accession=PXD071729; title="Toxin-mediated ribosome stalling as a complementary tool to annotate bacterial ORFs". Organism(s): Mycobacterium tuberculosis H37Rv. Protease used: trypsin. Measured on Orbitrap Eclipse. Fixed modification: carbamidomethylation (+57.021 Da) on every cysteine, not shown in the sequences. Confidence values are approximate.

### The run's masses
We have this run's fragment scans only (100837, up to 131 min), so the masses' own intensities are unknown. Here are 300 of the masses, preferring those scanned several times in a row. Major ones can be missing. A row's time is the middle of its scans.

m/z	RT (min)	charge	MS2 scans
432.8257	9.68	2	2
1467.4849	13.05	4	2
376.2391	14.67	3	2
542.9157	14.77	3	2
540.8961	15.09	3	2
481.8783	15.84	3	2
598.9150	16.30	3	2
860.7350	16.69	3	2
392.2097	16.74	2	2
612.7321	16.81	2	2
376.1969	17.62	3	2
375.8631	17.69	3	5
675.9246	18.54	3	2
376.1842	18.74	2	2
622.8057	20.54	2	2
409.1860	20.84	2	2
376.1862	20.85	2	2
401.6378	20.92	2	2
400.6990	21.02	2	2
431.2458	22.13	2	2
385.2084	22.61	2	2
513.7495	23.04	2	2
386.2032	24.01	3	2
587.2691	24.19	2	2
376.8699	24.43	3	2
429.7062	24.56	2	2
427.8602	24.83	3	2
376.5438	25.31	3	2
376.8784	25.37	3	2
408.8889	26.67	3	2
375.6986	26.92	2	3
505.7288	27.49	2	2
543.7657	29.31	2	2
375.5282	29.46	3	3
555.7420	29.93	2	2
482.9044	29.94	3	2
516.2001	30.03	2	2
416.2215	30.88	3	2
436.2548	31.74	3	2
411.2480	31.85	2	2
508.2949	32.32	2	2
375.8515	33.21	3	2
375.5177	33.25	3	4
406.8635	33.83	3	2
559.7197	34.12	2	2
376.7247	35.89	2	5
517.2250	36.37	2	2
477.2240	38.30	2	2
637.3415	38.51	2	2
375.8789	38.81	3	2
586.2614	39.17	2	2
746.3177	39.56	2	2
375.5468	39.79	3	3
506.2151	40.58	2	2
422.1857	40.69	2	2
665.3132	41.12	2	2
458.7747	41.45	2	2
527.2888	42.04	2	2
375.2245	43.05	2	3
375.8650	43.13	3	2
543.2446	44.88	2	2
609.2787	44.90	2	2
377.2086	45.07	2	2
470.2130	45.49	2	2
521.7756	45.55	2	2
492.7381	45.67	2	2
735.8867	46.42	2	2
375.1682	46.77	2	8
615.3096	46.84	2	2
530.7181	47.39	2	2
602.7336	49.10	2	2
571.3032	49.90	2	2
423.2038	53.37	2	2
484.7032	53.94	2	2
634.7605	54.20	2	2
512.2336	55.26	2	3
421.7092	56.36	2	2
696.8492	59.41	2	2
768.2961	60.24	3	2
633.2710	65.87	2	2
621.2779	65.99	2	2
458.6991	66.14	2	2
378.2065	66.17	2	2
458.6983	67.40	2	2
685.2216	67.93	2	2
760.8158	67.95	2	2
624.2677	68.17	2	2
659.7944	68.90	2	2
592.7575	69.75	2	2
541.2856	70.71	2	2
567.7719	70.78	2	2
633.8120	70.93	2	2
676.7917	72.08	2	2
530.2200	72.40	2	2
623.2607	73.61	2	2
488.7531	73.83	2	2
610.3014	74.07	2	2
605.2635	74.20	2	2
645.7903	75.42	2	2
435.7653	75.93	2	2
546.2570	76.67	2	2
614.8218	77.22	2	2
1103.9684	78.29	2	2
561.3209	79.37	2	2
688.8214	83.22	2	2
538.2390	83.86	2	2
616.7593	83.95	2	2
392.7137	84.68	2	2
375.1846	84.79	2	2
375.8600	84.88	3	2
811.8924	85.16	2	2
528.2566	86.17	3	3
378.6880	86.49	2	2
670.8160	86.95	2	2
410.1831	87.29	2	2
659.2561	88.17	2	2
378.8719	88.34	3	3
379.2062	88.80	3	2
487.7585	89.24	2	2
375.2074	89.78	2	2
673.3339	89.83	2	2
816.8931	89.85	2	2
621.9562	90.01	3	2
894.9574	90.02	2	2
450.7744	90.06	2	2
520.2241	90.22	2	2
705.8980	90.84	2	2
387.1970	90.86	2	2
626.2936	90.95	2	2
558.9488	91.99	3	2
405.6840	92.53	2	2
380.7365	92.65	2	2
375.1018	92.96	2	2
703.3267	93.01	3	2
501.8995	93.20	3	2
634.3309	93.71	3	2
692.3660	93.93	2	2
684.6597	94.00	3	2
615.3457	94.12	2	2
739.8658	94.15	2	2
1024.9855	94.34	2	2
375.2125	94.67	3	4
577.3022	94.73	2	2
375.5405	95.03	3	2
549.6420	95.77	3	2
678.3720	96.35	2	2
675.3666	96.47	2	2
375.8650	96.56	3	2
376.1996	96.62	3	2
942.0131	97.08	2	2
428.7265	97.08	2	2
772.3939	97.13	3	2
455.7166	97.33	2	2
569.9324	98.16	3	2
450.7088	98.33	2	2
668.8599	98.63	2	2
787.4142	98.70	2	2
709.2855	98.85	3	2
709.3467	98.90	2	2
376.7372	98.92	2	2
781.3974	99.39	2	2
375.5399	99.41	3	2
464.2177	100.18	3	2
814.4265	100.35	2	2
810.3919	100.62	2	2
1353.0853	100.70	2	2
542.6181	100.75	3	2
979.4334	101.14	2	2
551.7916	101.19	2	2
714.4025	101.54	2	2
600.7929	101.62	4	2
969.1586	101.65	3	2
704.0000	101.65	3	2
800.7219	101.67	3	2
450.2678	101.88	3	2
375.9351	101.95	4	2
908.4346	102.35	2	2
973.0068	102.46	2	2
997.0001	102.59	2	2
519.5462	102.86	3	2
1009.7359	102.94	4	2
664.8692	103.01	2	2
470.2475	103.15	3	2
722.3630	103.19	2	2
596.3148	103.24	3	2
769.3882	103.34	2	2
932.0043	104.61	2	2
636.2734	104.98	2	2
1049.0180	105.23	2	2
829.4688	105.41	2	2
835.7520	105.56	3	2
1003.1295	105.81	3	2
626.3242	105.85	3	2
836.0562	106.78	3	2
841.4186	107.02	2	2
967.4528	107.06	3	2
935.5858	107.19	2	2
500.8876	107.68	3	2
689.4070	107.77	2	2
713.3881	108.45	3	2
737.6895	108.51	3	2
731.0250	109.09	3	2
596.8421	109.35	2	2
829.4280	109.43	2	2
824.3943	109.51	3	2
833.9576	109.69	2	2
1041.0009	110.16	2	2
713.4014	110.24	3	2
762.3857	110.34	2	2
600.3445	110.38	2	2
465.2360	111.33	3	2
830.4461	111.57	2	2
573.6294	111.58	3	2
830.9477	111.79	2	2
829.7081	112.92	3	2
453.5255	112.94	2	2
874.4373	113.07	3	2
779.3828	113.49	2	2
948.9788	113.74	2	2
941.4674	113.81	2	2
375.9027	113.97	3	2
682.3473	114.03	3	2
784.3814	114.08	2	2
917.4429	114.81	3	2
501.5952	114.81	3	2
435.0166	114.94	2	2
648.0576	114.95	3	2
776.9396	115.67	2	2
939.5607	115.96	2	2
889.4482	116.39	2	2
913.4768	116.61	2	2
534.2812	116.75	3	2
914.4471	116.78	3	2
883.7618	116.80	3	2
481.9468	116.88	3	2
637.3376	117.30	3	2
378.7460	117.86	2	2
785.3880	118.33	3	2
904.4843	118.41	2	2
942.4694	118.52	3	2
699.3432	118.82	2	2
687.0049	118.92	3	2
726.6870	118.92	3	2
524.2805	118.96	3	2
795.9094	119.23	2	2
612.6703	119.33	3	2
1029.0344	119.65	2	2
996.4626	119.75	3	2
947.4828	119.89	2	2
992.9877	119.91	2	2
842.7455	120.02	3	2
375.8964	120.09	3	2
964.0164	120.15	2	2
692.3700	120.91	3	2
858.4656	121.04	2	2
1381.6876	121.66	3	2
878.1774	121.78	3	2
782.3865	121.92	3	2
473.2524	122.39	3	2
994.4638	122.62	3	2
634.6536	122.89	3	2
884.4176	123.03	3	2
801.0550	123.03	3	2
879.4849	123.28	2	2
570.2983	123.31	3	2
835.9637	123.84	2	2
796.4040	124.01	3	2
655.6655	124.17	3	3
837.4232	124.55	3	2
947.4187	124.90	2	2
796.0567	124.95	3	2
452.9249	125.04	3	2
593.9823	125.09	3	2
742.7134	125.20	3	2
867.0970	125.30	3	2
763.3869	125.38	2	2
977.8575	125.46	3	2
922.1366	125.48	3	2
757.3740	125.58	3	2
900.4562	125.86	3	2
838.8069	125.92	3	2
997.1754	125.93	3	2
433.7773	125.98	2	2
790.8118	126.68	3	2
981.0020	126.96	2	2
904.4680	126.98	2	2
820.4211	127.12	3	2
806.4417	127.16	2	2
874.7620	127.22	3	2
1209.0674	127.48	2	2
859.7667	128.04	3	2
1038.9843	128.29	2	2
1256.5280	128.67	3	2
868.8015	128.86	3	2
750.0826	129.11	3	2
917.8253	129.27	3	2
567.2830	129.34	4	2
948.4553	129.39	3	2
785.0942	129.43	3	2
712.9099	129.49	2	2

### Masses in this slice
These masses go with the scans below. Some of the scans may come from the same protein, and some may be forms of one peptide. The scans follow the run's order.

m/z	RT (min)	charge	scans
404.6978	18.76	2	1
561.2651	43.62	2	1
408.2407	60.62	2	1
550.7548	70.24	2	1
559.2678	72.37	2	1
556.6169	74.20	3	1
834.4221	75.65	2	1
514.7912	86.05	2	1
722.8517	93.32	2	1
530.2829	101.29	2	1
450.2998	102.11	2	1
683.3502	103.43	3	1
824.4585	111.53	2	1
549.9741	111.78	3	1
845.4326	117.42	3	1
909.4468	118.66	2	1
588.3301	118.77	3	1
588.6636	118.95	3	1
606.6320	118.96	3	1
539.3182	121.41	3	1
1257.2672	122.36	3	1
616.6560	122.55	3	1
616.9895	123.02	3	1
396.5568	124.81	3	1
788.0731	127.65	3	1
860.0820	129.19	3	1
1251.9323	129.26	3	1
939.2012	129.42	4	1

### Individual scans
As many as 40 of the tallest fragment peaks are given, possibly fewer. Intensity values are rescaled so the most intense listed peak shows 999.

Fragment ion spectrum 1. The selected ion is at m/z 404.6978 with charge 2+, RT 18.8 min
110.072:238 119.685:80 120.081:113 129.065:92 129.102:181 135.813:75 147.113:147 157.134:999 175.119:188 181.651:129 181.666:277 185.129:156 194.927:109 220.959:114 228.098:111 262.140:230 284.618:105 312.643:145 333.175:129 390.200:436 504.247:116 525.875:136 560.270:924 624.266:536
Best match: ALSM[Oxidation]GADK
Posterior probability: 99%
Other candidates: none
Protein: Electron transfer flavoprotein subunit beta (etfB, P9WNG7)
Peaks accounted for:
110.072 238 none
119.685 80 none
120.081 113 none
129.065 92 int GA
129.102 181 y(1)-H2O
135.813 75 none
147.113 147 y(1)
157.134 999 a(2)
175.119 188 none
181.651 129 none
181.666 277 none
185.129 156 b(2)
194.927 109 none
220.959 114 none
228.098 111 none
262.140 230 y(2)
284.618 105 none
312.643 145 none
333.175 129 y(3)
390.200 436 y(4)
504.247 116 none
525.875 136 none
560.270 924 y(6)-CH4SO
624.266 536 y(6)

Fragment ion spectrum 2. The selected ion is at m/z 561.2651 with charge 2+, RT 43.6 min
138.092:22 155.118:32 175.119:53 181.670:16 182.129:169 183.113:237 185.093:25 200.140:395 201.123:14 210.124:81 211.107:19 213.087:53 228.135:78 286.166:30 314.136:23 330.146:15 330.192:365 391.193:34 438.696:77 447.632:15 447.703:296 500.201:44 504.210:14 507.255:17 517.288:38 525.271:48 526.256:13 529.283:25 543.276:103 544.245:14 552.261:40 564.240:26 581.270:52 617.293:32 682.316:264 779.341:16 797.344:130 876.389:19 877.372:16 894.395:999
Best match: QVPDTW[Trp->Kynurenin]SER
Posterior probability: 90%
Other candidates: none
Protein: Electron transfer flavoprotein subunit beta (etfB, P9WNG7)
Peaks accounted for:
138.092 22 none
155.118 32 none
175.119 53 y(1)
181.670 16 none
182.129 169 none
183.113 237 none
185.093 25 int PD-CO
200.140 395 a(2)
201.123 14 none
210.124 81 b(2)-H2O
211.107 19 b(2)-NH3
213.087 53 int PD
228.135 78 b(2)
286.166 30 none
314.136 23 int PDT
330.146 15 none
330.192 365 none
391.193 34 y(3)
438.696 77 y(7)-H2O(2+)
447.632 15 none
447.703 296 y(7)(2+)
500.201 44 none
504.210 14 int PDTW[Trp->Kynurenin]
507.255 17 none
517.288 38 none
525.271 48 none
526.256 13 none
529.283 25 none
543.276 103 none
544.245 14 none
552.261 40 precursor-H2O(2+)
564.240 26 y(4)-NH3
581.270 52 y(4)
617.293 32 none
682.316 264 y(5)
779.341 16 none
797.344 130 y(6)
876.389 19 y(7)-H2O
877.372 16 y(7)-NH3
894.395 999 y(7)

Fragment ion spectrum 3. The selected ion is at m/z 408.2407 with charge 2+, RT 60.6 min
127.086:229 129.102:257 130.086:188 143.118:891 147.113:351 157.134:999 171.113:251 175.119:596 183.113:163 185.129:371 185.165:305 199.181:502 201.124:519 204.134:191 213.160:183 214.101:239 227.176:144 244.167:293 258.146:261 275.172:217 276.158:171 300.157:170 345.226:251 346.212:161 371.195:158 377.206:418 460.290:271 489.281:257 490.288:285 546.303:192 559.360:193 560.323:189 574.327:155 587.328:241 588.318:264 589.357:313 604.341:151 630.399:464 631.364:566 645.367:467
Best match: AIAASGVAR
Posterior probability: 98%
Other candidates: none
Protein: Aldo-keto reductase Rv2971 (Rv2971, P9WQA5)
Peaks accounted for:
127.086 229 none
129.102 257 none
130.086 188 none
143.118 891 none
147.113 351 none
157.134 999 a(2)
171.113 251 none
175.119 596 y(1)
183.113 163 none
185.129 371 b(2)
185.165 305 none
199.181 502 none
201.124 519 none
204.134 191 none
213.160 183 none
214.101 239 none
227.176 144 none
244.167 293 none
258.146 261 none
275.172 217 none
276.158 171 none
300.157 170 none
345.226 251 y(3)
346.212 161 none
371.195 158 none
377.206 418 none
460.290 271 none
489.281 257 y(5)
490.288 285 none
546.303 192 none
559.360 193 none
560.323 189 y(6)
574.327 155 none
587.328 241 none
588.318 264 none
589.357 313 none
604.341 151 none
630.399 464 none
631.364 566 y(7)
645.367 467 none

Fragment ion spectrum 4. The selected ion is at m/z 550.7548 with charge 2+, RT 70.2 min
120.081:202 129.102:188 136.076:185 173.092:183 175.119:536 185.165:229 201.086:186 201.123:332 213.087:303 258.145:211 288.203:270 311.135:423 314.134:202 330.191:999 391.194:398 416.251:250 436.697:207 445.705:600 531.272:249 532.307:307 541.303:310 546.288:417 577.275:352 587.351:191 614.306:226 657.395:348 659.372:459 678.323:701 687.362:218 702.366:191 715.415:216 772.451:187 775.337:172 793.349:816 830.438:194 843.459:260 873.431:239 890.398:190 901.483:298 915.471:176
Best match: [Gln->pyro-Glu]-QVPDTWSER
Posterior probability: 99%
Other candidates: none
Protein: Electron transfer flavoprotein subunit beta (etfB, P9WNG7)
Peaks accounted for:
120.081 202 none
129.102 188 none
136.076 185 none
173.092 183 none
175.119 536 y(1)
185.165 229 none
201.086 186 none
201.123 332 none
213.087 303 none
258.145 211 none
288.203 270 none
311.135 423 none
314.134 202 int PDT
330.191 999 none
391.194 398 y(3)
416.251 250 none
436.697 207 y(7)-H2O(2+)
445.705 600 y(7)(2+)
531.272 249 none
532.307 307 none
541.303 310 none
546.288 417 none
577.275 352 y(4)
587.351 191 none
614.306 226 none
657.395 348 none
659.372 459 none
678.323 701 y(5)
687.362 218 none
702.366 191 none
715.415 216 none
772.451 187 none
775.337 172 y(6)-H2O
793.349 816 y(6)
830.438 194 none
843.459 260 none
873.431 239 none
890.398 190 y(7)
901.483 298 none
915.471 176 none

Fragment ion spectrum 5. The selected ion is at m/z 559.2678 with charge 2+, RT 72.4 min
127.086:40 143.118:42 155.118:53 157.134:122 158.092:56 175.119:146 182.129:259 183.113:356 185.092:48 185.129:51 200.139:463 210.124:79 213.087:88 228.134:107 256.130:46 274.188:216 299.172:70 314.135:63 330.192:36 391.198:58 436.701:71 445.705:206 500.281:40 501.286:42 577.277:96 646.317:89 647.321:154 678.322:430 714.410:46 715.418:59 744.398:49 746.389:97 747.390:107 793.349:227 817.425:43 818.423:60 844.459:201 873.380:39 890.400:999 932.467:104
Relative to scan 2, the neutral mass is about 3.99 Da lighter. The peaks in common include scan 2's b(2), y(1) and y(3). Moved by the same mass, divided by the ion's charge: scan 2's y(4) to 577.277, y(5) to 678.322, y(6) to 793.349, y(7) to 890.400, y(7)(2+) to 445.705.
Best match: QVPDTWSER
Posterior probability: 99%
Other candidates: none
Protein: Electron transfer flavoprotein subunit beta (etfB, P9WNG7)
Peaks accounted for:
127.086 40 none
143.118 42 none
155.118 53 none
157.134 122 none
158.092 56 y(1)-NH3
175.119 146 y(1)
182.129 259 none
183.113 356 none
185.092 48 int PD-CO
185.129 51 none
200.139 463 a(2)
210.124 79 b(2)-H2O
213.087 88 int PD
228.134 107 b(2)
256.130 46 none
274.188 216 none
299.172 70 none
314.135 63 int PDT
330.192 36 none
391.198 58 y(3)
436.701 71 y(7)-H2O(2+)
445.705 206 y(7)(2+)
500.281 40 none
501.286 42 none
577.277 96 y(4)
646.317 89 none
647.321 154 none
678.322 430 y(5)
714.410 46 none
715.418 59 none
744.398 49 none
746.389 97 none
747.390 107 none
793.349 227 y(6)
817.425 43 none
818.423 60 none
844.459 201 none
873.380 39 y(7)-NH3
890.400 999 y(7)
932.467 104 none

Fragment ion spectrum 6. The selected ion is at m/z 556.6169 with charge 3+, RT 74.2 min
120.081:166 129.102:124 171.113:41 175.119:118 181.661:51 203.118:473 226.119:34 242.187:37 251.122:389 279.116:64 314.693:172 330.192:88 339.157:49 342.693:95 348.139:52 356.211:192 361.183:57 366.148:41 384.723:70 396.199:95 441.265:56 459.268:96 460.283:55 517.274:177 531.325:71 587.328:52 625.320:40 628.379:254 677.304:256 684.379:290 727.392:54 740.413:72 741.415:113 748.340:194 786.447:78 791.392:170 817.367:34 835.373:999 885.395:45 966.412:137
Best match: ILDENGNEVPQGAVGR
Posterior probability: 90%
Other candidates: none
Protein: Long-chain-fatty-acid--CoA ligase FadD13 (fadD2, P95227)
Peaks accounted for:
120.081 166 none
129.102 124 none
171.113 41 none
175.119 118 y(1)
181.661 51 none
203.118 473 none
226.119 34 none
242.187 37 none
251.122 389 none
279.116 64 none
314.693 172 none
330.192 88 none
339.157 49 none
342.693 95 y(7)(2+)
348.139 52 none
356.211 192 none
361.183 57 none
366.148 41 none
384.723 70 none
396.199 95 none
441.265 56 none
459.268 96 y(5)
460.283 55 none
517.274 177 none
531.325 71 none
587.328 52 y(6)
625.320 40 none
628.379 254 none
677.304 256 none
684.379 290 y(7)
727.392 54 none
740.413 72 none
741.415 113 none
748.340 194 none
786.447 78 none
791.392 170 none
817.367 34 none
835.373 999 none
885.395 45 b(8)
966.412 137 none
Probably mixed in: FMSACGVADR (2+), giving 279.116 (b(2)); 361.183 (y(3)); 366.148 (b(3)); 517.274 (y(5)); 677.304 (y(6)); 748.340 (y(7)); 835.373 (y(8)); 966.412 (y(9))

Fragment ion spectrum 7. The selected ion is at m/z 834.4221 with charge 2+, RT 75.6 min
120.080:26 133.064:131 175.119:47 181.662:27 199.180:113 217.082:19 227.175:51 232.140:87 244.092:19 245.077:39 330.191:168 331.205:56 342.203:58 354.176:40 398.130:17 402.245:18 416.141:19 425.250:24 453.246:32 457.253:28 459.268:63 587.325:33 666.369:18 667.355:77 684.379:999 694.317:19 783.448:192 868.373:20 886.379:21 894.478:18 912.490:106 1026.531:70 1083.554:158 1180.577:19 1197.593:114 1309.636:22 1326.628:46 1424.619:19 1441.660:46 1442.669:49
Same neutral mass as scan 6, in a different charge state. The peaks in common include scan 6's y(1), y(5), y(6) and y(7).
Best match: ILDENGNEVPQGAVGR
Posterior probability: 99%
Other candidates: none
Protein: Long-chain-fatty-acid--CoA ligase FadD13 (fadD2, P95227)
Peaks accounted for:
120.080 26 none
133.064 131 none
175.119 47 y(1)
181.662 27 none
199.180 113 a(2)
217.082 19 int DE-CO
227.175 51 b(2)
232.140 87 y(2)
244.092 19 int EN
245.077 39 int DE
330.191 168 none
331.205 56 y(3)
342.203 58 b(3)
354.176 40 int PQGA
398.130 17 none
402.245 18 y(4)
416.141 19 int DENG
425.250 24 none
453.246 32 int PQGAV
457.253 28 none
459.268 63 y(5)
587.325 33 y(6)
666.369 18 none
667.355 77 y(7)-NH3
684.379 999 y(7)
694.317 19 none
783.448 192 y(8)
868.373 20 b(8)-NH3
886.379 21 none
894.478 18 y(9)-H2O
912.490 106 y(9)
1026.531 70 y(10)
1083.554 158 y(11)
1180.577 19 y(12)-NH3
1197.593 114 y(12)
1309.636 22 none
1326.628 46 y(13)
1424.619 19 none
1441.660 46 y(14)
1442.669 49 y(14) 13C

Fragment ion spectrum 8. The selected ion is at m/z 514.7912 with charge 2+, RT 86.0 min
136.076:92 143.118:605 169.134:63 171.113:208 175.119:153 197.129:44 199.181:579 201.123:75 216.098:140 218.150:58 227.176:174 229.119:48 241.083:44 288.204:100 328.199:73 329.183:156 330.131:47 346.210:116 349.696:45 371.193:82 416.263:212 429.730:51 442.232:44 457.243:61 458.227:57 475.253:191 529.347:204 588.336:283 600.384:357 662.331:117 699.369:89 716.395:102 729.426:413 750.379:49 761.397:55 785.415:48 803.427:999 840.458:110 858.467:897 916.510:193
Best match: AVEEALQIR
Posterior probability: 99%
Other candidates: none
Protein: Electron transfer flavoprotein subunit beta (etfB, P9WNG7)
Peaks accounted for:
136.076 92 none
143.118 605 a(2)
169.134 63 none
171.113 208 b(2)
175.119 153 y(1)
197.129 44 none
199.181 579 none
201.123 75 int VE-CO
216.098 140 none
218.150 58 none
227.176 174 none
229.119 48 int VE
241.083 44 none
288.204 100 y(2)
328.199 73 none
329.183 156 none
330.131 47 int EEA
346.210 116 none
349.696 45 none
371.193 82 none
416.263 212 y(3)
429.730 51 none
442.232 44 int EALQ
457.243 61 none
458.227 57 none
475.253 191 none
529.347 204 y(4)
588.336 283 none
600.384 357 y(5)
662.331 117 none
699.369 89 none
716.395 102 none
729.426 413 y(6)
750.379 49 none
761.397 55 none
785.415 48 none
803.427 999 none
840.458 110 y(7)-H2O
858.467 897 y(7)
916.510 193 none
Probably mixed in: LLSQLEQAK (2+), giving 218.150 (y(2)); 227.176 (b(2)); 346.210 (y(3)); 475.253 (y(4)); 588.336 (y(5)); 716.395 (y(6)); 803.427 (y(7)); 916.510 (y(8))

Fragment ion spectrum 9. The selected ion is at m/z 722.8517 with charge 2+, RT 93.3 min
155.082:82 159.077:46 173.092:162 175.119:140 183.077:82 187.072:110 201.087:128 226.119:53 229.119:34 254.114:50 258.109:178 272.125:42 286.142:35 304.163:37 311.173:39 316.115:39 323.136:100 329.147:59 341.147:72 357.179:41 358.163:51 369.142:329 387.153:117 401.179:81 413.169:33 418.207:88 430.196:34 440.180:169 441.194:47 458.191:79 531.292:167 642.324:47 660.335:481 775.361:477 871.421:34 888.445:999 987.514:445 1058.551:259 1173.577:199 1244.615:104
Best match: EAADAVLDEINER
Posterior probability: 99%
Other candidates: none
Protein: Electron transfer flavoprotein subunit beta (etfB, P9WNG7)
Peaks accounted for:
155.082 82 none
159.077 46 int AD-CO
173.092 162 a(2)
175.119 140 y(1)
183.077 82 b(2)-H2O
187.072 110 int AD
201.087 128 b(2)
226.119 53 none
229.119 34 int LD
254.114 50 b(3)-H2O
258.109 178 int AAD
272.125 42 b(3)
286.142 35 int DAV
304.163 37 y(2)
311.173 39 none
316.115 39 none
323.136 100 none
329.147 59 int AADA
341.147 72 none
357.179 41 int EIN
358.163 51 int LDE
369.142 329 b(4)-H2O
387.153 117 b(4)
401.179 81 y(3)-NH3
413.169 33 none
418.207 88 y(3)
430.196 34 a(5)
440.180 169 b(5)-H2O
441.194 47 none
458.191 79 b(5)
531.292 167 y(4)
642.324 47 y(5)-H2O
660.335 481 y(5)
775.361 477 y(6)
871.421 34 y(7)-NH3
888.445 999 y(7)
987.514 445 y(8)
1058.551 259 y(9)
1173.577 199 y(10)
1244.615 104 y(11)

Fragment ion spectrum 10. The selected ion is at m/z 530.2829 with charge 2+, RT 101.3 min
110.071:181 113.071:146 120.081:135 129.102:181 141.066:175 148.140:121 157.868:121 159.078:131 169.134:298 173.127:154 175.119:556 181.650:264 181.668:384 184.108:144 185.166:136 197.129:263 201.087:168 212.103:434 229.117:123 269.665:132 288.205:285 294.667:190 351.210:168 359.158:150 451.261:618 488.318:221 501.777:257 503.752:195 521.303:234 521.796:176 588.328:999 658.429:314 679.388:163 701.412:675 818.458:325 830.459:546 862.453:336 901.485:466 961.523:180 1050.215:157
Best match: GTAELHYLR
Posterior probability: 99%
Other candidates: none
Protein: Long-chain-fatty-acid--CoA ligase FadD13 (fadD2, P95227)
Peaks accounted for:
110.071 181 immonium H
113.071 146 none
120.081 135 none
129.102 181 none
141.066 175 b(2)-H2O
148.140 121 none
157.868 121 none
159.078 131 b(2)
169.134 298 none
173.127 154 none
175.119 556 y(1)
181.650 264 none
181.668 384 none
184.108 144 none
185.166 136 none
197.129 263 none
201.087 168 int AE
212.103 434 b(3)-H2O
229.117 123 none
269.665 132 none
288.205 285 y(2)
294.667 190 y(4)(2+)
351.210 168 y(5)(2+)
359.158 150 b(4)
451.261 618 y(3)
488.318 221 none
501.777 257 y(8)(2+)
503.752 195 none
521.303 234 none
521.796 176 none
588.328 999 y(4)
658.429 314 none
679.388 163 none
701.412 675 y(5)
818.458 325 none
830.459 546 y(6)
862.453 336 none
901.485 466 y(7)
961.523 180 none
1050.215 157 none

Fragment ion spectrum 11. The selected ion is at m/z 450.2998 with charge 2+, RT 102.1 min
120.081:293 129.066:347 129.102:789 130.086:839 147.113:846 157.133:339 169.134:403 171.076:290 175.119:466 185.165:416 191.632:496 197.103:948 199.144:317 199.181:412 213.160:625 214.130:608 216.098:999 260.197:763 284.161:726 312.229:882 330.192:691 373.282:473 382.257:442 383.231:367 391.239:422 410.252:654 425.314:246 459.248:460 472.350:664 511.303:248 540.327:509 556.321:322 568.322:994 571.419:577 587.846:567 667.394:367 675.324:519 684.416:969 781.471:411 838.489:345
Best match: TNIVVLIK
Posterior probability: 99%
Other candidates: none
Protein: Electron transfer flavoprotein subunit beta (etfB, P9WNG7)
Peaks accounted for:
120.081 293 none
129.066 347 none
129.102 789 y(1)-H2O
130.086 839 y(1)-NH3
147.113 846 y(1)
157.133 339 none
169.134 403 none
171.076 290 none
175.119 466 none
185.165 416 none
191.632 496 none
197.103 948 none
199.144 317 none
199.181 412 none
213.160 625 none
214.130 608 none
216.098 999 b(2)
260.197 763 y(2)
284.161 726 none
312.229 882 int IVV
330.192 691 none
373.282 473 y(3)
382.257 442 none
383.231 367 none
391.239 422 none
410.252 654 none
425.314 246 int IVVL
459.248 460 none
472.350 664 y(4)
511.303 248 none
540.327 509 none
556.321 322 none
568.322 994 none
571.419 577 y(5)
587.846 567 none
667.394 367 none
675.324 519 none
684.416 969 none
781.471 411 none
838.489 345 none
Probably mixed in: GRPVTGPGNRPLK (3+), giving 214.130 (b(2)); 410.252 (b(4)); 511.303 (b(5)); 568.322 (b(6)); 684.416 (y(6)); 781.471 (y(7)); 838.489 (y(8))

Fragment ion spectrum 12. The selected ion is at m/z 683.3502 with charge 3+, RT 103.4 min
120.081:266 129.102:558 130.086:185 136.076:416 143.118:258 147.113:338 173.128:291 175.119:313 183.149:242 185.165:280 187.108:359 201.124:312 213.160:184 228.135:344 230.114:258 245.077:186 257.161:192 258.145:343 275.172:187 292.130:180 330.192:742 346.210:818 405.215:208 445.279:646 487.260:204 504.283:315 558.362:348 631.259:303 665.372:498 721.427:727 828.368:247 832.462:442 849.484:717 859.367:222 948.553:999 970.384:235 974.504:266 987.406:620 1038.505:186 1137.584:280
Best match: VTDEGEGGNQIVQYLVAQK
Posterior probability: 99%
Other candidates: none
Protein: Electron transfer flavoprotein subunit beta (etfB, P9WNG7)
Peaks accounted for:
120.081 266 none
129.102 558 y(1)-H2O
130.086 185 y(1)-NH3
136.076 416 immonium Y
143.118 258 none
147.113 338 y(1)
173.128 291 a(2)
175.119 313 none
183.149 242 none
185.165 280 int IV-CO
187.108 359 none
201.124 312 b(2)
213.160 184 int IV
228.135 344 int VQ
230.114 258 none
245.077 186 int DE
257.161 192 y(2)-H2O
258.145 343 y(2)-NH3
275.172 187 y(2)
292.130 180 int QY
330.192 742 none
346.210 818 y(3)
405.215 208 int QYL
445.279 646 y(4)
487.260 204 none
504.283 315 int IVQY
558.362 348 y(5)
631.259 303 b(6)
665.372 498 none
721.427 727 y(6)
828.368 247 none
832.462 442 y(7)-NH3
849.484 717 y(7)
859.367 222 none
948.553 999 y(8)
970.384 235 b(10)-NH3
974.504 266 none
987.406 620 b(10)
1038.505 186 none
1137.584 280 none

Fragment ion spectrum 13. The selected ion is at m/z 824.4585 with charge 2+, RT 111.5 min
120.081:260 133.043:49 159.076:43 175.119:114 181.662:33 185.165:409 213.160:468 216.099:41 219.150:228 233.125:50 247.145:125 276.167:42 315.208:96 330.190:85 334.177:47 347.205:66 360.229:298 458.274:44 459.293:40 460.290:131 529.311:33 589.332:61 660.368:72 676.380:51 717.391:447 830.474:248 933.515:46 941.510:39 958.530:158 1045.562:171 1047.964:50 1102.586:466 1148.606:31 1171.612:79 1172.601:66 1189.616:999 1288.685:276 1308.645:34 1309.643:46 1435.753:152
Best match: IVFVSGSQLGAELATR
Posterior probability: 99%
Other candidates: none
Protein: Long-chain-fatty-acid--CoA ligase FadD13 (fadD2, P95227)
Peaks accounted for:
120.081 260 immonium F
133.043 49 none
159.076 43 none
175.119 114 y(1)
181.662 33 none
185.165 409 a(2)
213.160 468 b(2)
216.099 41 none
219.150 228 int VF-CO
233.125 50 none
247.145 125 int VF
276.167 42 y(2)
315.208 96 none
330.190 85 none
334.177 47 int FVS
347.205 66 y(3)
360.229 298 b(3)
458.274 44 none
459.293 40 b(4)
460.290 131 y(4)
529.311 33 none
589.332 61 y(5)
660.368 72 y(6)
676.380 51 none
717.391 447 y(7)
830.474 248 y(8)
933.515 46 none
941.510 39 y(9)-NH3
958.530 158 y(9)
1045.562 171 y(10)
1047.964 50 none
1102.586 466 y(11)
1148.606 31 none
1171.612 79 b(12)-NH3
1172.601 66 y(12)-NH3
1189.616 999 y(12)
1288.685 276 y(13)
1308.645 34 none
1309.643 46 none
1435.753 152 y(14)
Probably mixed in: TGGCPEDCHFCSQSGLFASPVR (3+), giving 159.076 (b(2)); 216.099 (b(3)); 458.274 (y(4)); 529.311 (y(5)); 676.380 (y(6)); 933.515 (y(9)); 1148.606 (y(11)); 1308.645 (y(12))

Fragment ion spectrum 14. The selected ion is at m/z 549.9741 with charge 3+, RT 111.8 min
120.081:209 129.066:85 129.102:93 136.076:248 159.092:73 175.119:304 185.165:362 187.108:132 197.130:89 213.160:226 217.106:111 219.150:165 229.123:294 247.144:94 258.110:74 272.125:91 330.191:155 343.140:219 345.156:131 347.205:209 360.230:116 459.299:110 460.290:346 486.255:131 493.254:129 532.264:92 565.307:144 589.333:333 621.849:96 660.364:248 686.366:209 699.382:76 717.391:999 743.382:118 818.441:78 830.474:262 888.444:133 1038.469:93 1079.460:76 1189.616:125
The same neutral mass as scan 13, at another charge and at about the same time. The peaks in common include scan 13's y(1), y(3), y(4), y(5), y(6), y(7), y(8) and y(12).
Best match: IVFVSGSQLGAELATR
Posterior probability: 99%
Other candidates: none
Protein: Long-chain-fatty-acid--CoA ligase FadD13 (fadD2, P95227)
Peaks accounted for:
120.081 209 immonium F
129.066 85 int GA
129.102 93 none
136.076 248 none
159.092 73 none
175.119 304 y(1)
185.165 362 a(2)
187.108 132 int VS
197.130 89 none
213.160 226 b(2)
217.106 111 none
219.150 165 int VF-CO
229.123 294 none
247.144 94 int VF
258.110 74 int GAE
272.125 91 none
330.191 155 none
343.140 219 none
345.156 131 none
347.205 209 y(3)
360.230 116 b(3)
459.299 110 b(4)
460.290 346 y(4)
486.255 131 none
493.254 129 none
532.264 92 none
565.307 144 none
589.333 333 y(5)
621.849 96 none
660.364 248 y(6)
686.366 209 none
699.382 76 y(7)-H2O
717.391 999 y(7)
743.382 118 none
818.441 78 b(8)
830.474 262 y(8)
888.444 133 none
1038.469 93 none
1079.460 76 none
1189.616 125 y(12)

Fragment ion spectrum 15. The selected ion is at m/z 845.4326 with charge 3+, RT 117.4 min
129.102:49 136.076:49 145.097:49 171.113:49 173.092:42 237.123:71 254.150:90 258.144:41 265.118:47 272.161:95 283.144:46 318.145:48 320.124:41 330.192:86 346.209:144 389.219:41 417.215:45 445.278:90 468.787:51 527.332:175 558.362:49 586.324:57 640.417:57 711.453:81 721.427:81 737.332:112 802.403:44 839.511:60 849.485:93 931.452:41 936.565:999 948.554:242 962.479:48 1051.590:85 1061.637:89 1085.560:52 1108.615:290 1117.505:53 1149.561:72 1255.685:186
Against scan 12, the neutral mass is about 486.25 Da heavier. The peaks in common include that scan's y(3), y(4), y(5), y(6), y(7) and y(8). Moved by the same mass: that scan's b(6) to 1117.505 (b(11) here).
Best match: TAGEKVTDEGEGGNQIVQYLVAQK
Posterior probability: 99%
Other candidates: none
Protein: Electron transfer flavoprotein subunit beta (etfB, P9WNG7)
Peaks accounted for:
129.102 49 y(1)-H2O
136.076 49 immonium Y
145.097 49 a(2)
171.113 49 none
173.092 42 b(2)
237.123 71 none
254.150 90 none
258.144 41 y(2)-NH3
265.118 47 none
272.161 95 none
283.144 46 none
318.145 48 none
320.124 41 none
330.192 86 none
346.209 144 y(3)
389.219 41 none
417.215 45 none
445.278 90 y(4)
468.787 51 none
527.332 175 none
558.362 49 y(5)
586.324 57 b(6)
640.417 57 none
711.453 81 none
721.427 81 y(6)
737.332 112 b(15)(2+)
802.403 44 b(8)
839.511 60 none
849.485 93 y(7)
931.452 41 b(9)
936.565 999 none
948.554 242 y(8)
962.479 48 none
1051.590 85 none
1061.637 89 y(9)
1085.560 52 none
1108.615 290 none
1117.505 53 b(11)
1149.561 72 none
1255.685 186 none

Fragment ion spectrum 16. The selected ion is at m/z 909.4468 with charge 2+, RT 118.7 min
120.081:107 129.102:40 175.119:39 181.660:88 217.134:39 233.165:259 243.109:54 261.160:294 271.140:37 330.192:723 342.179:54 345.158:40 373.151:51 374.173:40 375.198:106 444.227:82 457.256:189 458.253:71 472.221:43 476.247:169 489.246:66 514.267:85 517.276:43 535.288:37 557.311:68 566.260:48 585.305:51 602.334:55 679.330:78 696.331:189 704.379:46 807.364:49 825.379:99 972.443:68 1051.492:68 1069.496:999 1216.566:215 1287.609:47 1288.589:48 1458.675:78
Best match: IFVGNAFPFEGYTGGGGK
Posterior probability: 99%
Other candidates: none
Protein: Long-chain-fatty-acid--CoA ligase FadD13 (fadD2, P95227)
Peaks accounted for:
120.081 107 immonium F
129.102 40 y(1)-H2O
175.119 39 none
181.660 88 none
217.134 39 none
233.165 259 a(2)
243.109 54 int GNA
261.160 294 b(2)
271.140 37 int VGN
330.192 723 none
342.179 54 int VGNA
345.158 40 none
373.151 51 none
374.173 40 int PFE
375.198 106 y(5)
444.227 82 none
457.256 189 none
458.253 71 none
472.221 43 none
476.247 169 y(6)
489.246 66 none
514.267 85 b(5)-NH3
517.276 43 none
535.288 37 none
557.311 68 none
566.260 48 none
585.305 51 b(6)-NH3
602.334 55 b(6)
679.330 78 none
696.331 189 y(8)
704.379 46 none
807.364 49 y(9)-H2O
825.379 99 y(9)
972.443 68 y(10)
1051.492 68 y(11)-H2O
1069.496 999 y(11)
1216.566 215 y(12)
1287.609 47 y(13)
1288.589 48 none
1458.675 78 y(15)

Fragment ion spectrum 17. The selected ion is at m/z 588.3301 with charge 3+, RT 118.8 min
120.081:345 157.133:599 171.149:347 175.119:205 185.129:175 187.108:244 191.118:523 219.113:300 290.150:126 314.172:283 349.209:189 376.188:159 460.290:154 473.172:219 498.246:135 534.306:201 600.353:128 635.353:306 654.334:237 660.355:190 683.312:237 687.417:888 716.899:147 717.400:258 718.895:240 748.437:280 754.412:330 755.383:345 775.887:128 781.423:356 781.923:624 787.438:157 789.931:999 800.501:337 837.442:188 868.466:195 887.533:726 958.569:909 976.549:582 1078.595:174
Best match: AIAASGVAREELFVTTK
Posterior probability: 90%
Other candidates: none
Protein: Aldo-keto reductase Rv2971 (Rv2971, P9WQA5)
Peaks accounted for:
120.081 345 immonium F
157.133 599 a(2)
171.149 347 none
175.119 205 none
185.129 175 b(2)
187.108 244 none
191.118 523 none
219.113 300 none
290.150 126 none
314.172 283 none
349.209 189 y(3)
376.188 159 none
460.290 154 none
473.172 219 none
498.246 135 none
534.306 201 none
600.353 128 none
635.353 306 none
654.334 237 none
660.355 190 none
683.312 237 none
687.417 888 none
716.899 147 none
717.400 258 none
718.895 240 y(13)(2+)
748.437 280 none
754.412 330 y(14)(2+)
755.383 345 none
775.887 128 none
781.423 356 y(15)-NH3(2+)
781.923 624 y(15)-NH3(2+) 13C
787.438 157 none
789.931 999 y(15)(2+)
800.501 337 none
837.442 188 none
868.466 195 none
887.533 726 none
958.569 909 none
976.549 582 none
1078.595 174 none
Probably mixed in: AFASLVQATLR (2+), giving 175.119 (y(1)); 219.113 (b(2)); 290.150 (b(3)); 460.290 (y(4)); 687.417 (y(6)); 717.400 (b(7)); 800.501 (y(7)); 887.533 (y(8)); 958.569 (y(9))

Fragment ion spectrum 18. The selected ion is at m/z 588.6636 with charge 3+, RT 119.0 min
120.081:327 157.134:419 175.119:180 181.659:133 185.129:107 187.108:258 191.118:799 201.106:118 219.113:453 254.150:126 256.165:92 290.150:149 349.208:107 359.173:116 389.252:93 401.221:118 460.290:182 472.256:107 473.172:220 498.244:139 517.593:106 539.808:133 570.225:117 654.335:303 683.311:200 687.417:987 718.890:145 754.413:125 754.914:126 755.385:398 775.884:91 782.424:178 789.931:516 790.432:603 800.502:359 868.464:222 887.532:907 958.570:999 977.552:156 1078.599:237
Best match: AIAASGVAREELFVTTK selected as M+1
Posterior probability: 65%
Other candidates: none
Protein: Aldo-keto reductase Rv2971 (Rv2971, P9WQA5), if the peptide is right
Peaks accounted for:
120.081 327 immonium F
157.134 419 a(2)
175.119 180 none
181.659 133 none
185.129 107 b(2)
187.108 258 none
191.118 799 none
201.106 118 none
219.113 453 none
254.150 126 none
256.165 92 b(3)
290.150 149 none
349.208 107 y(3)
359.173 116 none
389.252 93 none
401.221 118 none
460.290 182 none
472.256 107 none
473.172 220 none
498.244 139 none
517.593 106 none
539.808 133 none
570.225 117 none
654.335 303 none
683.311 200 none
687.417 987 none
718.890 145 y(13)(2+)
754.413 125 y(14)(2+)
754.914 126 y(14)(2+) 13C
755.385 398 none
775.884 91 none
782.424 178 none
789.931 516 y(15)(2+)
790.432 603 y(15)(2+) 13C
800.502 359 none
868.464 222 none
887.532 907 none
958.570 999 none
977.552 156 none
1078.599 237 none

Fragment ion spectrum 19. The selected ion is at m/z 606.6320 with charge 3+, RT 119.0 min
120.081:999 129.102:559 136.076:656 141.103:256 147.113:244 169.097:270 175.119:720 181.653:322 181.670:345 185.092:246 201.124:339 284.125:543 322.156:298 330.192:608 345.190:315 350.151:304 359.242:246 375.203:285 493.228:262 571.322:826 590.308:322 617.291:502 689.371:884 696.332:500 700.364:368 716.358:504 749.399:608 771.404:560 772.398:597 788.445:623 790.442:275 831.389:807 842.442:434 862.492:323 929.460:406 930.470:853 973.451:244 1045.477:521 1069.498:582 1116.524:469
Same neutral mass as scan 16, in a different charge state and at about the same time. Recurring here: that scan's y(5), y(8) and y(11).
Best match: IFVGNAFPFEGYTGGGGK
Posterior probability: 60%
Other candidates: none
Protein: Long-chain-fatty-acid--CoA ligase FadD13 (fadD2, P95227), if the peptide is right
Peaks accounted for:
120.081 999 immonium F
129.102 559 y(1)-H2O
136.076 656 immonium Y
141.103 256 none
147.113 244 y(1)
169.097 270 none
175.119 720 none
181.653 322 none
181.670 345 none
185.092 246 none
201.124 339 none
284.125 543 none
322.156 298 none
330.192 608 none
345.190 315 none
350.151 304 none
359.242 246 none
375.203 285 y(5)
493.228 262 none
571.322 826 none
590.308 322 none
617.291 502 none
689.371 884 none
696.332 500 y(8)
700.364 368 none
716.358 504 none
749.399 608 b(7)
771.404 560 none
772.398 597 none
788.445 623 none
790.442 275 none
831.389 807 none
842.442 434 none
862.492 323 none
929.460 406 none
930.470 853 none
973.451 244 none
1045.477 521 none
1069.498 582 y(11)
1116.524 469 none

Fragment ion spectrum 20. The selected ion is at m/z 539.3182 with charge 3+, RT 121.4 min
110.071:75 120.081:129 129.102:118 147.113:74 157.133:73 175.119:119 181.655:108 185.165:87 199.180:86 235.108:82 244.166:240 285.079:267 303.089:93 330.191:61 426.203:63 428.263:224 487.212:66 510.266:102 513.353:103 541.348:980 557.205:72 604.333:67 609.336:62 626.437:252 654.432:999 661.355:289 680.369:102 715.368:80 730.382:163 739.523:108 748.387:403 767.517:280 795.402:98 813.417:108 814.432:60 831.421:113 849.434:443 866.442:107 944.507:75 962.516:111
Best match: RASIIILTSGTTGTPK
Posterior probability: 99%
Other candidates: none
Protein: Long-chain-fatty-acid--CoA ligase FadD13 (fadD2, P95227)
Peaks accounted for:
110.071 75 none
120.081 129 none
129.102 118 y(1)-H2O
147.113 74 y(1)
157.133 73 none
175.119 119 none
181.655 108 none
185.165 87 none
199.180 86 none
235.108 82 none
244.166 240 y(2)
285.079 267 none
303.089 93 none
330.191 61 none
426.203 63 none
428.263 224 b(4)
487.212 66 none
510.266 102 none
513.353 103 a(5)
541.348 980 b(5)
557.205 72 none
604.333 67 y(6)
609.336 62 none
626.437 252 a(6)
654.432 999 b(6)
661.355 289 y(7)
680.369 102 none
715.368 80 none
730.382 163 y(8)-H2O
739.523 108 a(7)
748.387 403 y(8)
767.517 280 b(7)
795.402 98 none
813.417 108 none
814.432 60 none
831.421 113 y(9)-H2O
849.434 443 y(9)
866.442 107 none
944.507 75 y(10)-H2O
962.516 111 y(10)
Probably mixed in: SVGVPAGAIADAVTSFR (3+), giving 175.119 (y(1)); 510.266 (y(4)); 609.336 (y(5)); 795.402 (y(7)); 866.442 (y(8))

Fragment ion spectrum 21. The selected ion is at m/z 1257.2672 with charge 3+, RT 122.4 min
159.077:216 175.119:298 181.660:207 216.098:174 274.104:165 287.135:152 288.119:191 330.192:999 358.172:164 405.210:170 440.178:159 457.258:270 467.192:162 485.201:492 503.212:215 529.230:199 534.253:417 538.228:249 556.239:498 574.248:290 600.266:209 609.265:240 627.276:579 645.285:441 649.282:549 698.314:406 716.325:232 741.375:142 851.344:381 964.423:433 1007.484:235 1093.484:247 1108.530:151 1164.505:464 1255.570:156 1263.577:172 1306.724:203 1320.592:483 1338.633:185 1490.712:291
Best match: TGESGAAAAPSITLNDEHTM[Oxidation]PVLGLGVAELSDDETER
Posterior probability: 90%
Other candidates: none
Protein: Aldo-keto reductase Rv2971 (Rv2971, P9WQA5)
Peaks accounted for:
159.077 216 b(2)
175.119 298 y(1)
181.660 207 none
216.098 174 int SGA
274.104 165 int GES
287.135 152 y(2)-NH3
288.119 191 b(3)
330.192 999 none
358.172 164 none
405.210 170 y(3)
440.178 159 none
457.258 270 none
467.192 162 none
485.201 492 b(6)-H2O
503.212 215 b(6)
529.230 199 none
534.253 417 y(4)
538.228 249 y(9)-H2O(2+)
556.239 498 b(7)-H2O
574.248 290 b(7)
600.266 209 none
609.265 240 none
627.276 579 b(8)-H2O
645.285 441 b(8)
649.282 549 y(5)
698.314 406 b(9)-H2O
716.325 232 b(9)
741.375 142 none
851.344 381 y(7)
964.423 433 y(8)
1007.484 235 none
1093.484 247 none
1108.530 151 none
1164.505 464 y(10)
1255.570 156 none
1263.577 172 y(11)
1306.724 203 none
1320.592 483 y(12)
1338.633 185 none
1490.712 291 y(14)

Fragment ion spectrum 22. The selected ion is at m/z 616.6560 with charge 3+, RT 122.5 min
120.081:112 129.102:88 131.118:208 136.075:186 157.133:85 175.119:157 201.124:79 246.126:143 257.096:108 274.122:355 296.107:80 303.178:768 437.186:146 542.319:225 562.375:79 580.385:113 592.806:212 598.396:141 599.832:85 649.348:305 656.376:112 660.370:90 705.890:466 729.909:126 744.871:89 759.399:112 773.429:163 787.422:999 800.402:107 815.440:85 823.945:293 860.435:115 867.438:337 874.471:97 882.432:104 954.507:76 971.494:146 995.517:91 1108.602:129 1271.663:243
Best match: LCYLIGRPDLVEDQR selected as M+1
Posterior probability: 90%
Other candidates: none
Protein: Probable fatty acyl-CoA transferase Rv3272 (Rv3272, P96877)
Peaks accounted for:
120.081 112 none
129.102 88 none
131.118 208 none
136.075 186 immonium Y
157.133 85 none
175.119 157 y(1)
201.124 79 none
246.126 143 a(2)
257.096 108 none
274.122 355 b(2)
296.107 80 none
303.178 768 y(2)
437.186 146 b(3)
542.319 225 none
562.375 79 none
580.385 113 none
592.806 212 y(10)(2+)
598.396 141 none
599.832 85 none
649.348 305 y(11)(2+)
656.376 112 none
660.370 90 none
705.890 466 y(12)(2+)
729.909 126 none
744.871 89 none
759.399 112 y(6)
773.429 163 none
787.422 999 y(13)(2+)
800.402 107 none
815.440 85 none
823.945 293 none
860.435 115 none
867.438 337 y(14)(2+)
874.471 97 none
882.432 104 none
954.507 76 none
971.494 146 none
995.517 91 none
1108.602 129 none
1271.663 243 none

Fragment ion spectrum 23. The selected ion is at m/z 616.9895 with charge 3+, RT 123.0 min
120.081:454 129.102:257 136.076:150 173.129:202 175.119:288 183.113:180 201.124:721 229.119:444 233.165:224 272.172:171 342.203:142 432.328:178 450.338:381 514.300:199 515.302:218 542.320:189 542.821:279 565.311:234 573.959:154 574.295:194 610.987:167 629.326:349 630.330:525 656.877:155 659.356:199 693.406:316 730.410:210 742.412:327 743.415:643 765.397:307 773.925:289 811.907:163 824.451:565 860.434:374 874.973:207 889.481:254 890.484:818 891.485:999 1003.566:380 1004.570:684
Best match: KPGADLDEDTIKQYVR selected as M+1
Posterior probability: 90%
Other candidates: none
Protein: Long-chain-fatty-acid--CoA ligase FadD13 (fadD2, P95227)
Peaks accounted for:
120.081 454 none
129.102 257 none
136.076 150 immonium Y
173.129 202 none
175.119 288 y(1)
183.113 180 none
201.124 721 none
229.119 444 none
233.165 224 none
272.172 171 none
342.203 142 none
432.328 178 none
450.338 381 none
514.300 199 none
515.302 218 none
542.320 189 none
542.821 279 none
565.311 234 y(4)
573.959 154 y(15)(3+)
574.295 194 y(15)(3+) 13C
610.987 167 precursor-NH3(3+)
629.326 349 none
630.330 525 none
656.877 155 none
659.356 199 none
693.406 316 y(5)
730.410 210 none
742.412 327 none
743.415 643 none
765.397 307 none
773.925 289 none
811.907 163 y(14)(2+)
824.451 565 none
860.434 374 y(15)(2+)
874.973 207 none
889.481 254 none
890.484 818 none
891.485 999 none
1003.566 380 none
1004.570 684 none

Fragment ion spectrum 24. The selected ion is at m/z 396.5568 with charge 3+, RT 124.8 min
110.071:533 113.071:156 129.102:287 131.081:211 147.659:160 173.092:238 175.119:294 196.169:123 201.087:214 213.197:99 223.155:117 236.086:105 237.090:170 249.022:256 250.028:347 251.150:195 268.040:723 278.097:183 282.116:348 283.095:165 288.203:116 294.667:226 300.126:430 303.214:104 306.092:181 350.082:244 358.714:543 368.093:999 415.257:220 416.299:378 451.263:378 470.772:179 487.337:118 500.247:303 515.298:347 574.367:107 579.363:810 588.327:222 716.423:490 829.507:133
Against scan 10, the neutral mass is about 128.10 Da heavier. Shifted by that mass, divided by the ion's charge: that scan's y(1) to 303.214 (y(2) here), y(2) to 416.299 (y(3) here), y(3) to 579.363 (y(4) here), y(4) to 716.423 (y(5) here), y(4)(2+) to 358.714 (y(5)(2+) here).
Best match: GTAELHYLRK
Posterior probability: 99%
Other candidates: none
Protein: Long-chain-fatty-acid--CoA ligase FadD13 (fadD2, P95227)
Peaks accounted for:
110.071 533 immonium H
113.071 156 none
129.102 287 y(1)-H2O
131.081 211 a(2)
147.659 160 none
173.092 238 none
175.119 294 none
196.169 123 none
201.087 214 none
213.197 99 none
223.155 117 none
236.086 105 none
237.090 170 none
249.022 256 none
250.028 347 none
251.150 195 none
268.040 723 none
278.097 183 none
282.116 348 none
283.095 165 none
288.203 116 none
294.667 226 none
300.126 430 none
303.214 104 y(2)
306.092 181 none
350.082 244 none
358.714 543 y(5)(2+)
368.093 999 none
415.257 220 y(6)(2+)
416.299 378 y(3)
451.263 378 none
470.772 179 y(7)-H2O(2+)
487.337 118 none
500.247 303 none
515.298 347 y(8)(2+)
574.367 107 none
579.363 810 y(4)
588.327 222 none
716.423 490 y(5)
829.507 133 y(6)

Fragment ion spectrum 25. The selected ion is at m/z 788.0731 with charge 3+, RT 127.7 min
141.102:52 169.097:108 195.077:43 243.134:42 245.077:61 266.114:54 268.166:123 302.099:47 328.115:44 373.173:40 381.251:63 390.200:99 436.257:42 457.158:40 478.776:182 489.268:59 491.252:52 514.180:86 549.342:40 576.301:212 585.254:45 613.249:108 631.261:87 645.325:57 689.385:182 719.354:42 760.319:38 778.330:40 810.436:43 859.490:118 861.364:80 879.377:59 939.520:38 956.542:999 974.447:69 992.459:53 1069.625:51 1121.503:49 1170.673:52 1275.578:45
Best match: ETDEGVFTLEATLPAVISVNEK
Posterior probability: 99%
Other candidates: none
Protein: Electron transfer flavoprotein subunit beta (etfB, P9WNG7)
Peaks accounted for:
141.102 52 int PA-CO
169.097 108 int PA
195.077 43 none
243.134 42 int LE
245.077 61 int DE
266.114 54 none
268.166 123 int PAV
302.099 47 int DEG
328.115 44 b(3)-H2O
373.173 40 y(3)-NH3
381.251 63 int LPAV
390.200 99 y(3)
436.257 42 none
457.158 40 b(4)-H2O
478.776 182 y(9)(2+)
489.268 59 y(4)
491.252 52 int FTLE
514.180 86 b(5)-H2O
549.342 40 none
576.301 212 y(5)
585.254 45 none
613.249 108 b(6)-H2O
631.261 87 b(6)
645.325 57 none
689.385 182 y(6)
719.354 42 none
760.319 38 b(7)-H2O
778.330 40 b(7)
810.436 43 none
859.490 118 y(8)
861.364 80 b(8)-H2O
879.377 59 b(8)
939.520 38 y(9)-NH3
956.542 999 y(9)
974.447 69 b(9)-H2O
992.459 53 b(9)
1069.625 51 y(10)
1121.503 49 b(10)
1170.673 52 y(11)
1275.578 45 b(12)-H2O

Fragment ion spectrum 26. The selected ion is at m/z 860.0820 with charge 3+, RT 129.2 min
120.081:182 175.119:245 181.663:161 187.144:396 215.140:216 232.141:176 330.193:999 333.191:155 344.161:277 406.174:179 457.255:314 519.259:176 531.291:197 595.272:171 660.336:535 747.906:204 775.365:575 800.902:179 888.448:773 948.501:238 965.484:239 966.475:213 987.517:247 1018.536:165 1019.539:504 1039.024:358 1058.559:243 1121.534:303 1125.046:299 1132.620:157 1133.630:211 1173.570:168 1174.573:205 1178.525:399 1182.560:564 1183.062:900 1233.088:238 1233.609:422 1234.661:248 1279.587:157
Compared with scan 9, the neutral mass is about 1133.54 Da heavier. The peaks in common include that scan's y(1), y(4), y(5), y(6), y(7), y(8), y(9) and y(10).
Best match: LTDGDFTLDREAADAVLDEINER
Posterior probability: 99%
Other candidates: none
Protein: Electron transfer flavoprotein subunit beta (etfB, P9WNG7)
Peaks accounted for:
120.081 182 immonium F
175.119 245 y(1)
181.663 161 none
187.144 396 a(2)
215.140 216 b(2)
232.141 176 none
330.193 999 none
333.191 155 none
344.161 277 none
406.174 179 none
457.255 314 none
519.259 176 none
531.291 197 y(4)
595.272 171 none
660.336 535 y(5)
747.906 204 none
775.365 575 y(6)
800.902 179 y(14)(2+)
888.448 773 y(7)
948.501 238 none
965.484 239 y(17)(2+)
966.475 213 none
987.517 247 y(8)
1018.536 165 none
1019.539 504 none
1039.024 358 y(18)(2+)
1058.559 243 y(9)
1121.534 303 none
1125.046 299 y(20)(2+)
1132.620 157 none
1133.630 211 none
1173.570 168 y(10)
1174.573 205 y(10) 13C
1178.525 399 none
1182.560 564 y(21)(2+)
1183.062 900 y(21)(2+) 13C
1233.088 238 y(22)(2+)
1233.609 422 none
1234.661 248 none
1279.587 157 none

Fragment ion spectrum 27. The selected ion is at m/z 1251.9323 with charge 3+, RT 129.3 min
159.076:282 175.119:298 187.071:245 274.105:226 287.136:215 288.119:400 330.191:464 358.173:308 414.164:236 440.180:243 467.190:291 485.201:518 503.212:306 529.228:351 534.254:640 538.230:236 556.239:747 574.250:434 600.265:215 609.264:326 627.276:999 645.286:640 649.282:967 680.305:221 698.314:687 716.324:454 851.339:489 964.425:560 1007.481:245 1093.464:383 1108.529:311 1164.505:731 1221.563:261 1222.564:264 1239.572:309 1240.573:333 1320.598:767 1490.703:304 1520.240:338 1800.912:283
Compared with scan 21, this peptide measures about 16.00 Da lighter. Recurring here: that scan's y(1), y(4), y(5), y(7), y(8), y(10), y(12) and y(14).
Best match: TGESGAAAAPSITLNDEHTMPVLGLGVAELSDDETER
Posterior probability: 90%
Other candidates: none
Protein: Aldo-keto reductase Rv2971 (Rv2971, P9WQA5)
Peaks accounted for:
159.076 282 b(2)
175.119 298 y(1)
187.071 245 int GE
274.105 226 int GES
287.136 215 y(2)-NH3
288.119 400 b(3)
330.191 464 none
358.173 308 none
414.164 236 b(5)-H2O
440.180 243 none
467.190 291 none
485.201 518 b(6)-H2O
503.212 306 b(6)
529.228 351 none
534.254 640 y(4)
538.230 236 y(9)-H2O(2+)
556.239 747 b(7)-H2O
574.250 434 b(7)
600.265 215 none
609.264 326 none
627.276 999 b(8)-H2O
645.286 640 b(8)
649.282 967 y(5)
680.305 221 none
698.314 687 b(9)-H2O
716.324 454 b(9)
851.339 489 y(7)
964.425 560 y(8)
1007.481 245 none
1093.464 383 y(9)
1108.529 311 none
1164.505 731 y(10)
1221.563 261 none
1222.564 264 none
1239.572 309 none
1240.573 333 none
1320.598 767 y(12)
1490.703 304 y(14)
1520.240 338 none
1800.912 283 none

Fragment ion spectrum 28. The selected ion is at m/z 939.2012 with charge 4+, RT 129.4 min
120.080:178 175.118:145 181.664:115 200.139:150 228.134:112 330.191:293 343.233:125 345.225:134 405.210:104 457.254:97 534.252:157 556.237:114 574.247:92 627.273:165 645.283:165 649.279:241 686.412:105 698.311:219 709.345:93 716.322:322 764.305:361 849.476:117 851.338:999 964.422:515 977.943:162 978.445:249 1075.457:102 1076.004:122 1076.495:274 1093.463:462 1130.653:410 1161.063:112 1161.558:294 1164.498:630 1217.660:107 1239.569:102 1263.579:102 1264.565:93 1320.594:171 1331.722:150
The same neutral mass as scan 27, in a different charge state and at about the same time. The peaks in common include scan 27's y(1), y(4), y(5), y(7), y(8), y(9), y(10) and y(12).
Best match: TGESGAAAAPSITLNDEHTMPVLGLGVAELSDDETER
Posterior probability: 90%
Other candidates: none
Protein: Aldo-keto reductase Rv2971 (Rv2971, P9WQA5)
Peaks accounted for:
120.080 178 none
175.118 145 y(1)
181.664 115 none
200.139 150 int LN-CO
228.134 112 int LN
330.191 293 none
343.233 125 none
345.225 134 none
405.210 104 y(3)
457.254 97 none
534.252 157 y(4)
556.237 114 b(7)-H2O
574.247 92 b(7)
627.273 165 b(8)-H2O
645.283 165 b(8)
649.279 241 y(5)
686.412 105 none
698.311 219 b(9)-H2O
709.345 93 none
716.322 322 b(9)
764.305 361 y(6)
849.476 117 none
851.338 999 y(7)
964.422 515 y(8)
977.943 162 b(20)(2+)
978.445 249 b(20)(2+) 13C
1075.457 102 y(9)-H2O
1076.004 122 b(22)(2+)
1076.495 274 none
1093.463 462 y(9)
1130.653 410 none
1161.063 112 b(24)(2+)
1161.558 294 b(24)(2+) 13C
1164.498 630 y(10)
1217.660 107 none
1239.569 102 none
1263.579 102 y(11)
1264.565 93 none
1320.594 171 y(12)
1331.722 150 none

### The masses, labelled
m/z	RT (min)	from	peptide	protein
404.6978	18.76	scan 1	ALSM[Oxidation]GADK	etfB
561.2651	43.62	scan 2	QVPDTW[Trp->Kynurenin]SER	etfB
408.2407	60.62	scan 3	AIAASGVAR	Rv2971
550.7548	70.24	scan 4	[Gln->pyro-Glu]-QVPDTWSER	etfB
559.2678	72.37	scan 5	QVPDTWSER	etfB
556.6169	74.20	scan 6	ILDENGNEVPQGAVGR	fadD2
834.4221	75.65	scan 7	ILDENGNEVPQGAVGR	fadD2
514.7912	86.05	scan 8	AVEEALQIR	etfB
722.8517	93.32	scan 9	EAADAVLDEINER	etfB
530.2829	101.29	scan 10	GTAELHYLR	fadD2
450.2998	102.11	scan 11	TNIVVLIK	etfB
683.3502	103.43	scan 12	VTDEGEGGNQIVQYLVAQK	etfB
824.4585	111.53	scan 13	IVFVSGSQLGAELATR	fadD2
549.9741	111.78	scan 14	IVFVSGSQLGAELATR	fadD2
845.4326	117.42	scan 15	TAGEKVTDEGEGGNQIVQYLVAQK	etfB
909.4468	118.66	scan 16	IFVGNAFPFEGYTGGGGK	fadD2
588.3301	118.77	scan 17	AIAASGVAREELFVTTK	Rv2971
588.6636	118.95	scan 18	AIAASGVAREELFVTTK selected as M+1 (uncertain)	Rv2971, if the peptide is right
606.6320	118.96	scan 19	IFVGNAFPFEGYTGGGGK (uncertain)	fadD2, if the peptide is right
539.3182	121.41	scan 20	RASIIILTSGTTGTPK	fadD2
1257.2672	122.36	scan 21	TGESGAAAAPSITLNDEHTM[Oxidation]PVLGLGVAELSDDETER	Rv2971
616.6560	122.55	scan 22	LCYLIGRPDLVEDQR selected as M+1	Rv3272
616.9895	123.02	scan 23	KPGADLDEDTIKQYVR selected as M+1	fadD2
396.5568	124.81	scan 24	GTAELHYLRK	fadD2
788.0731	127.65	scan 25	ETDEGVFTLEATLPAVISVNEK	etfB
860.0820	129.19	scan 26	LTDGDFTLDREAADAVLDEINER	etfB
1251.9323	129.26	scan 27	TGESGAAAAPSITLNDEHTMPVLGLGVAELSDDETER	Rv2971
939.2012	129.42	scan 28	TGESGAAAAPSITLNDEHTMPVLGLGVAELSDDETER	Rv2971

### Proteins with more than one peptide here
- Scans 1, 2, 4, 5, 8, 9, 11, 12, 15, 25 and 26: 9 peptides of Electron transfer flavoprotein subunit beta (etfB, P9WNG7). These scans cover residues 2-18, 20-51, 80-87, 166-187 and 241-264 of its 266 residues.
- Scans 3, 17, 21, 27 and 28: 3 peptides of Aldo-keto reductase Rv2971 (Rv2971, P9WQA5). These scans cover residues 2-38 and 66-82 of its 282 residues. Scan 18 may belong here too.
- Scans 6, 7, 10, 13, 14, 16, 20, 23 and 24: 7 peptides of Long-chain-fatty-acid--CoA ligase FadD13 (fadD2, P95227). These scans cover residues 26-35, 220-235, 339-354, 401-434 and 511-526 of its 560 residues. Scan 19 may belong here too.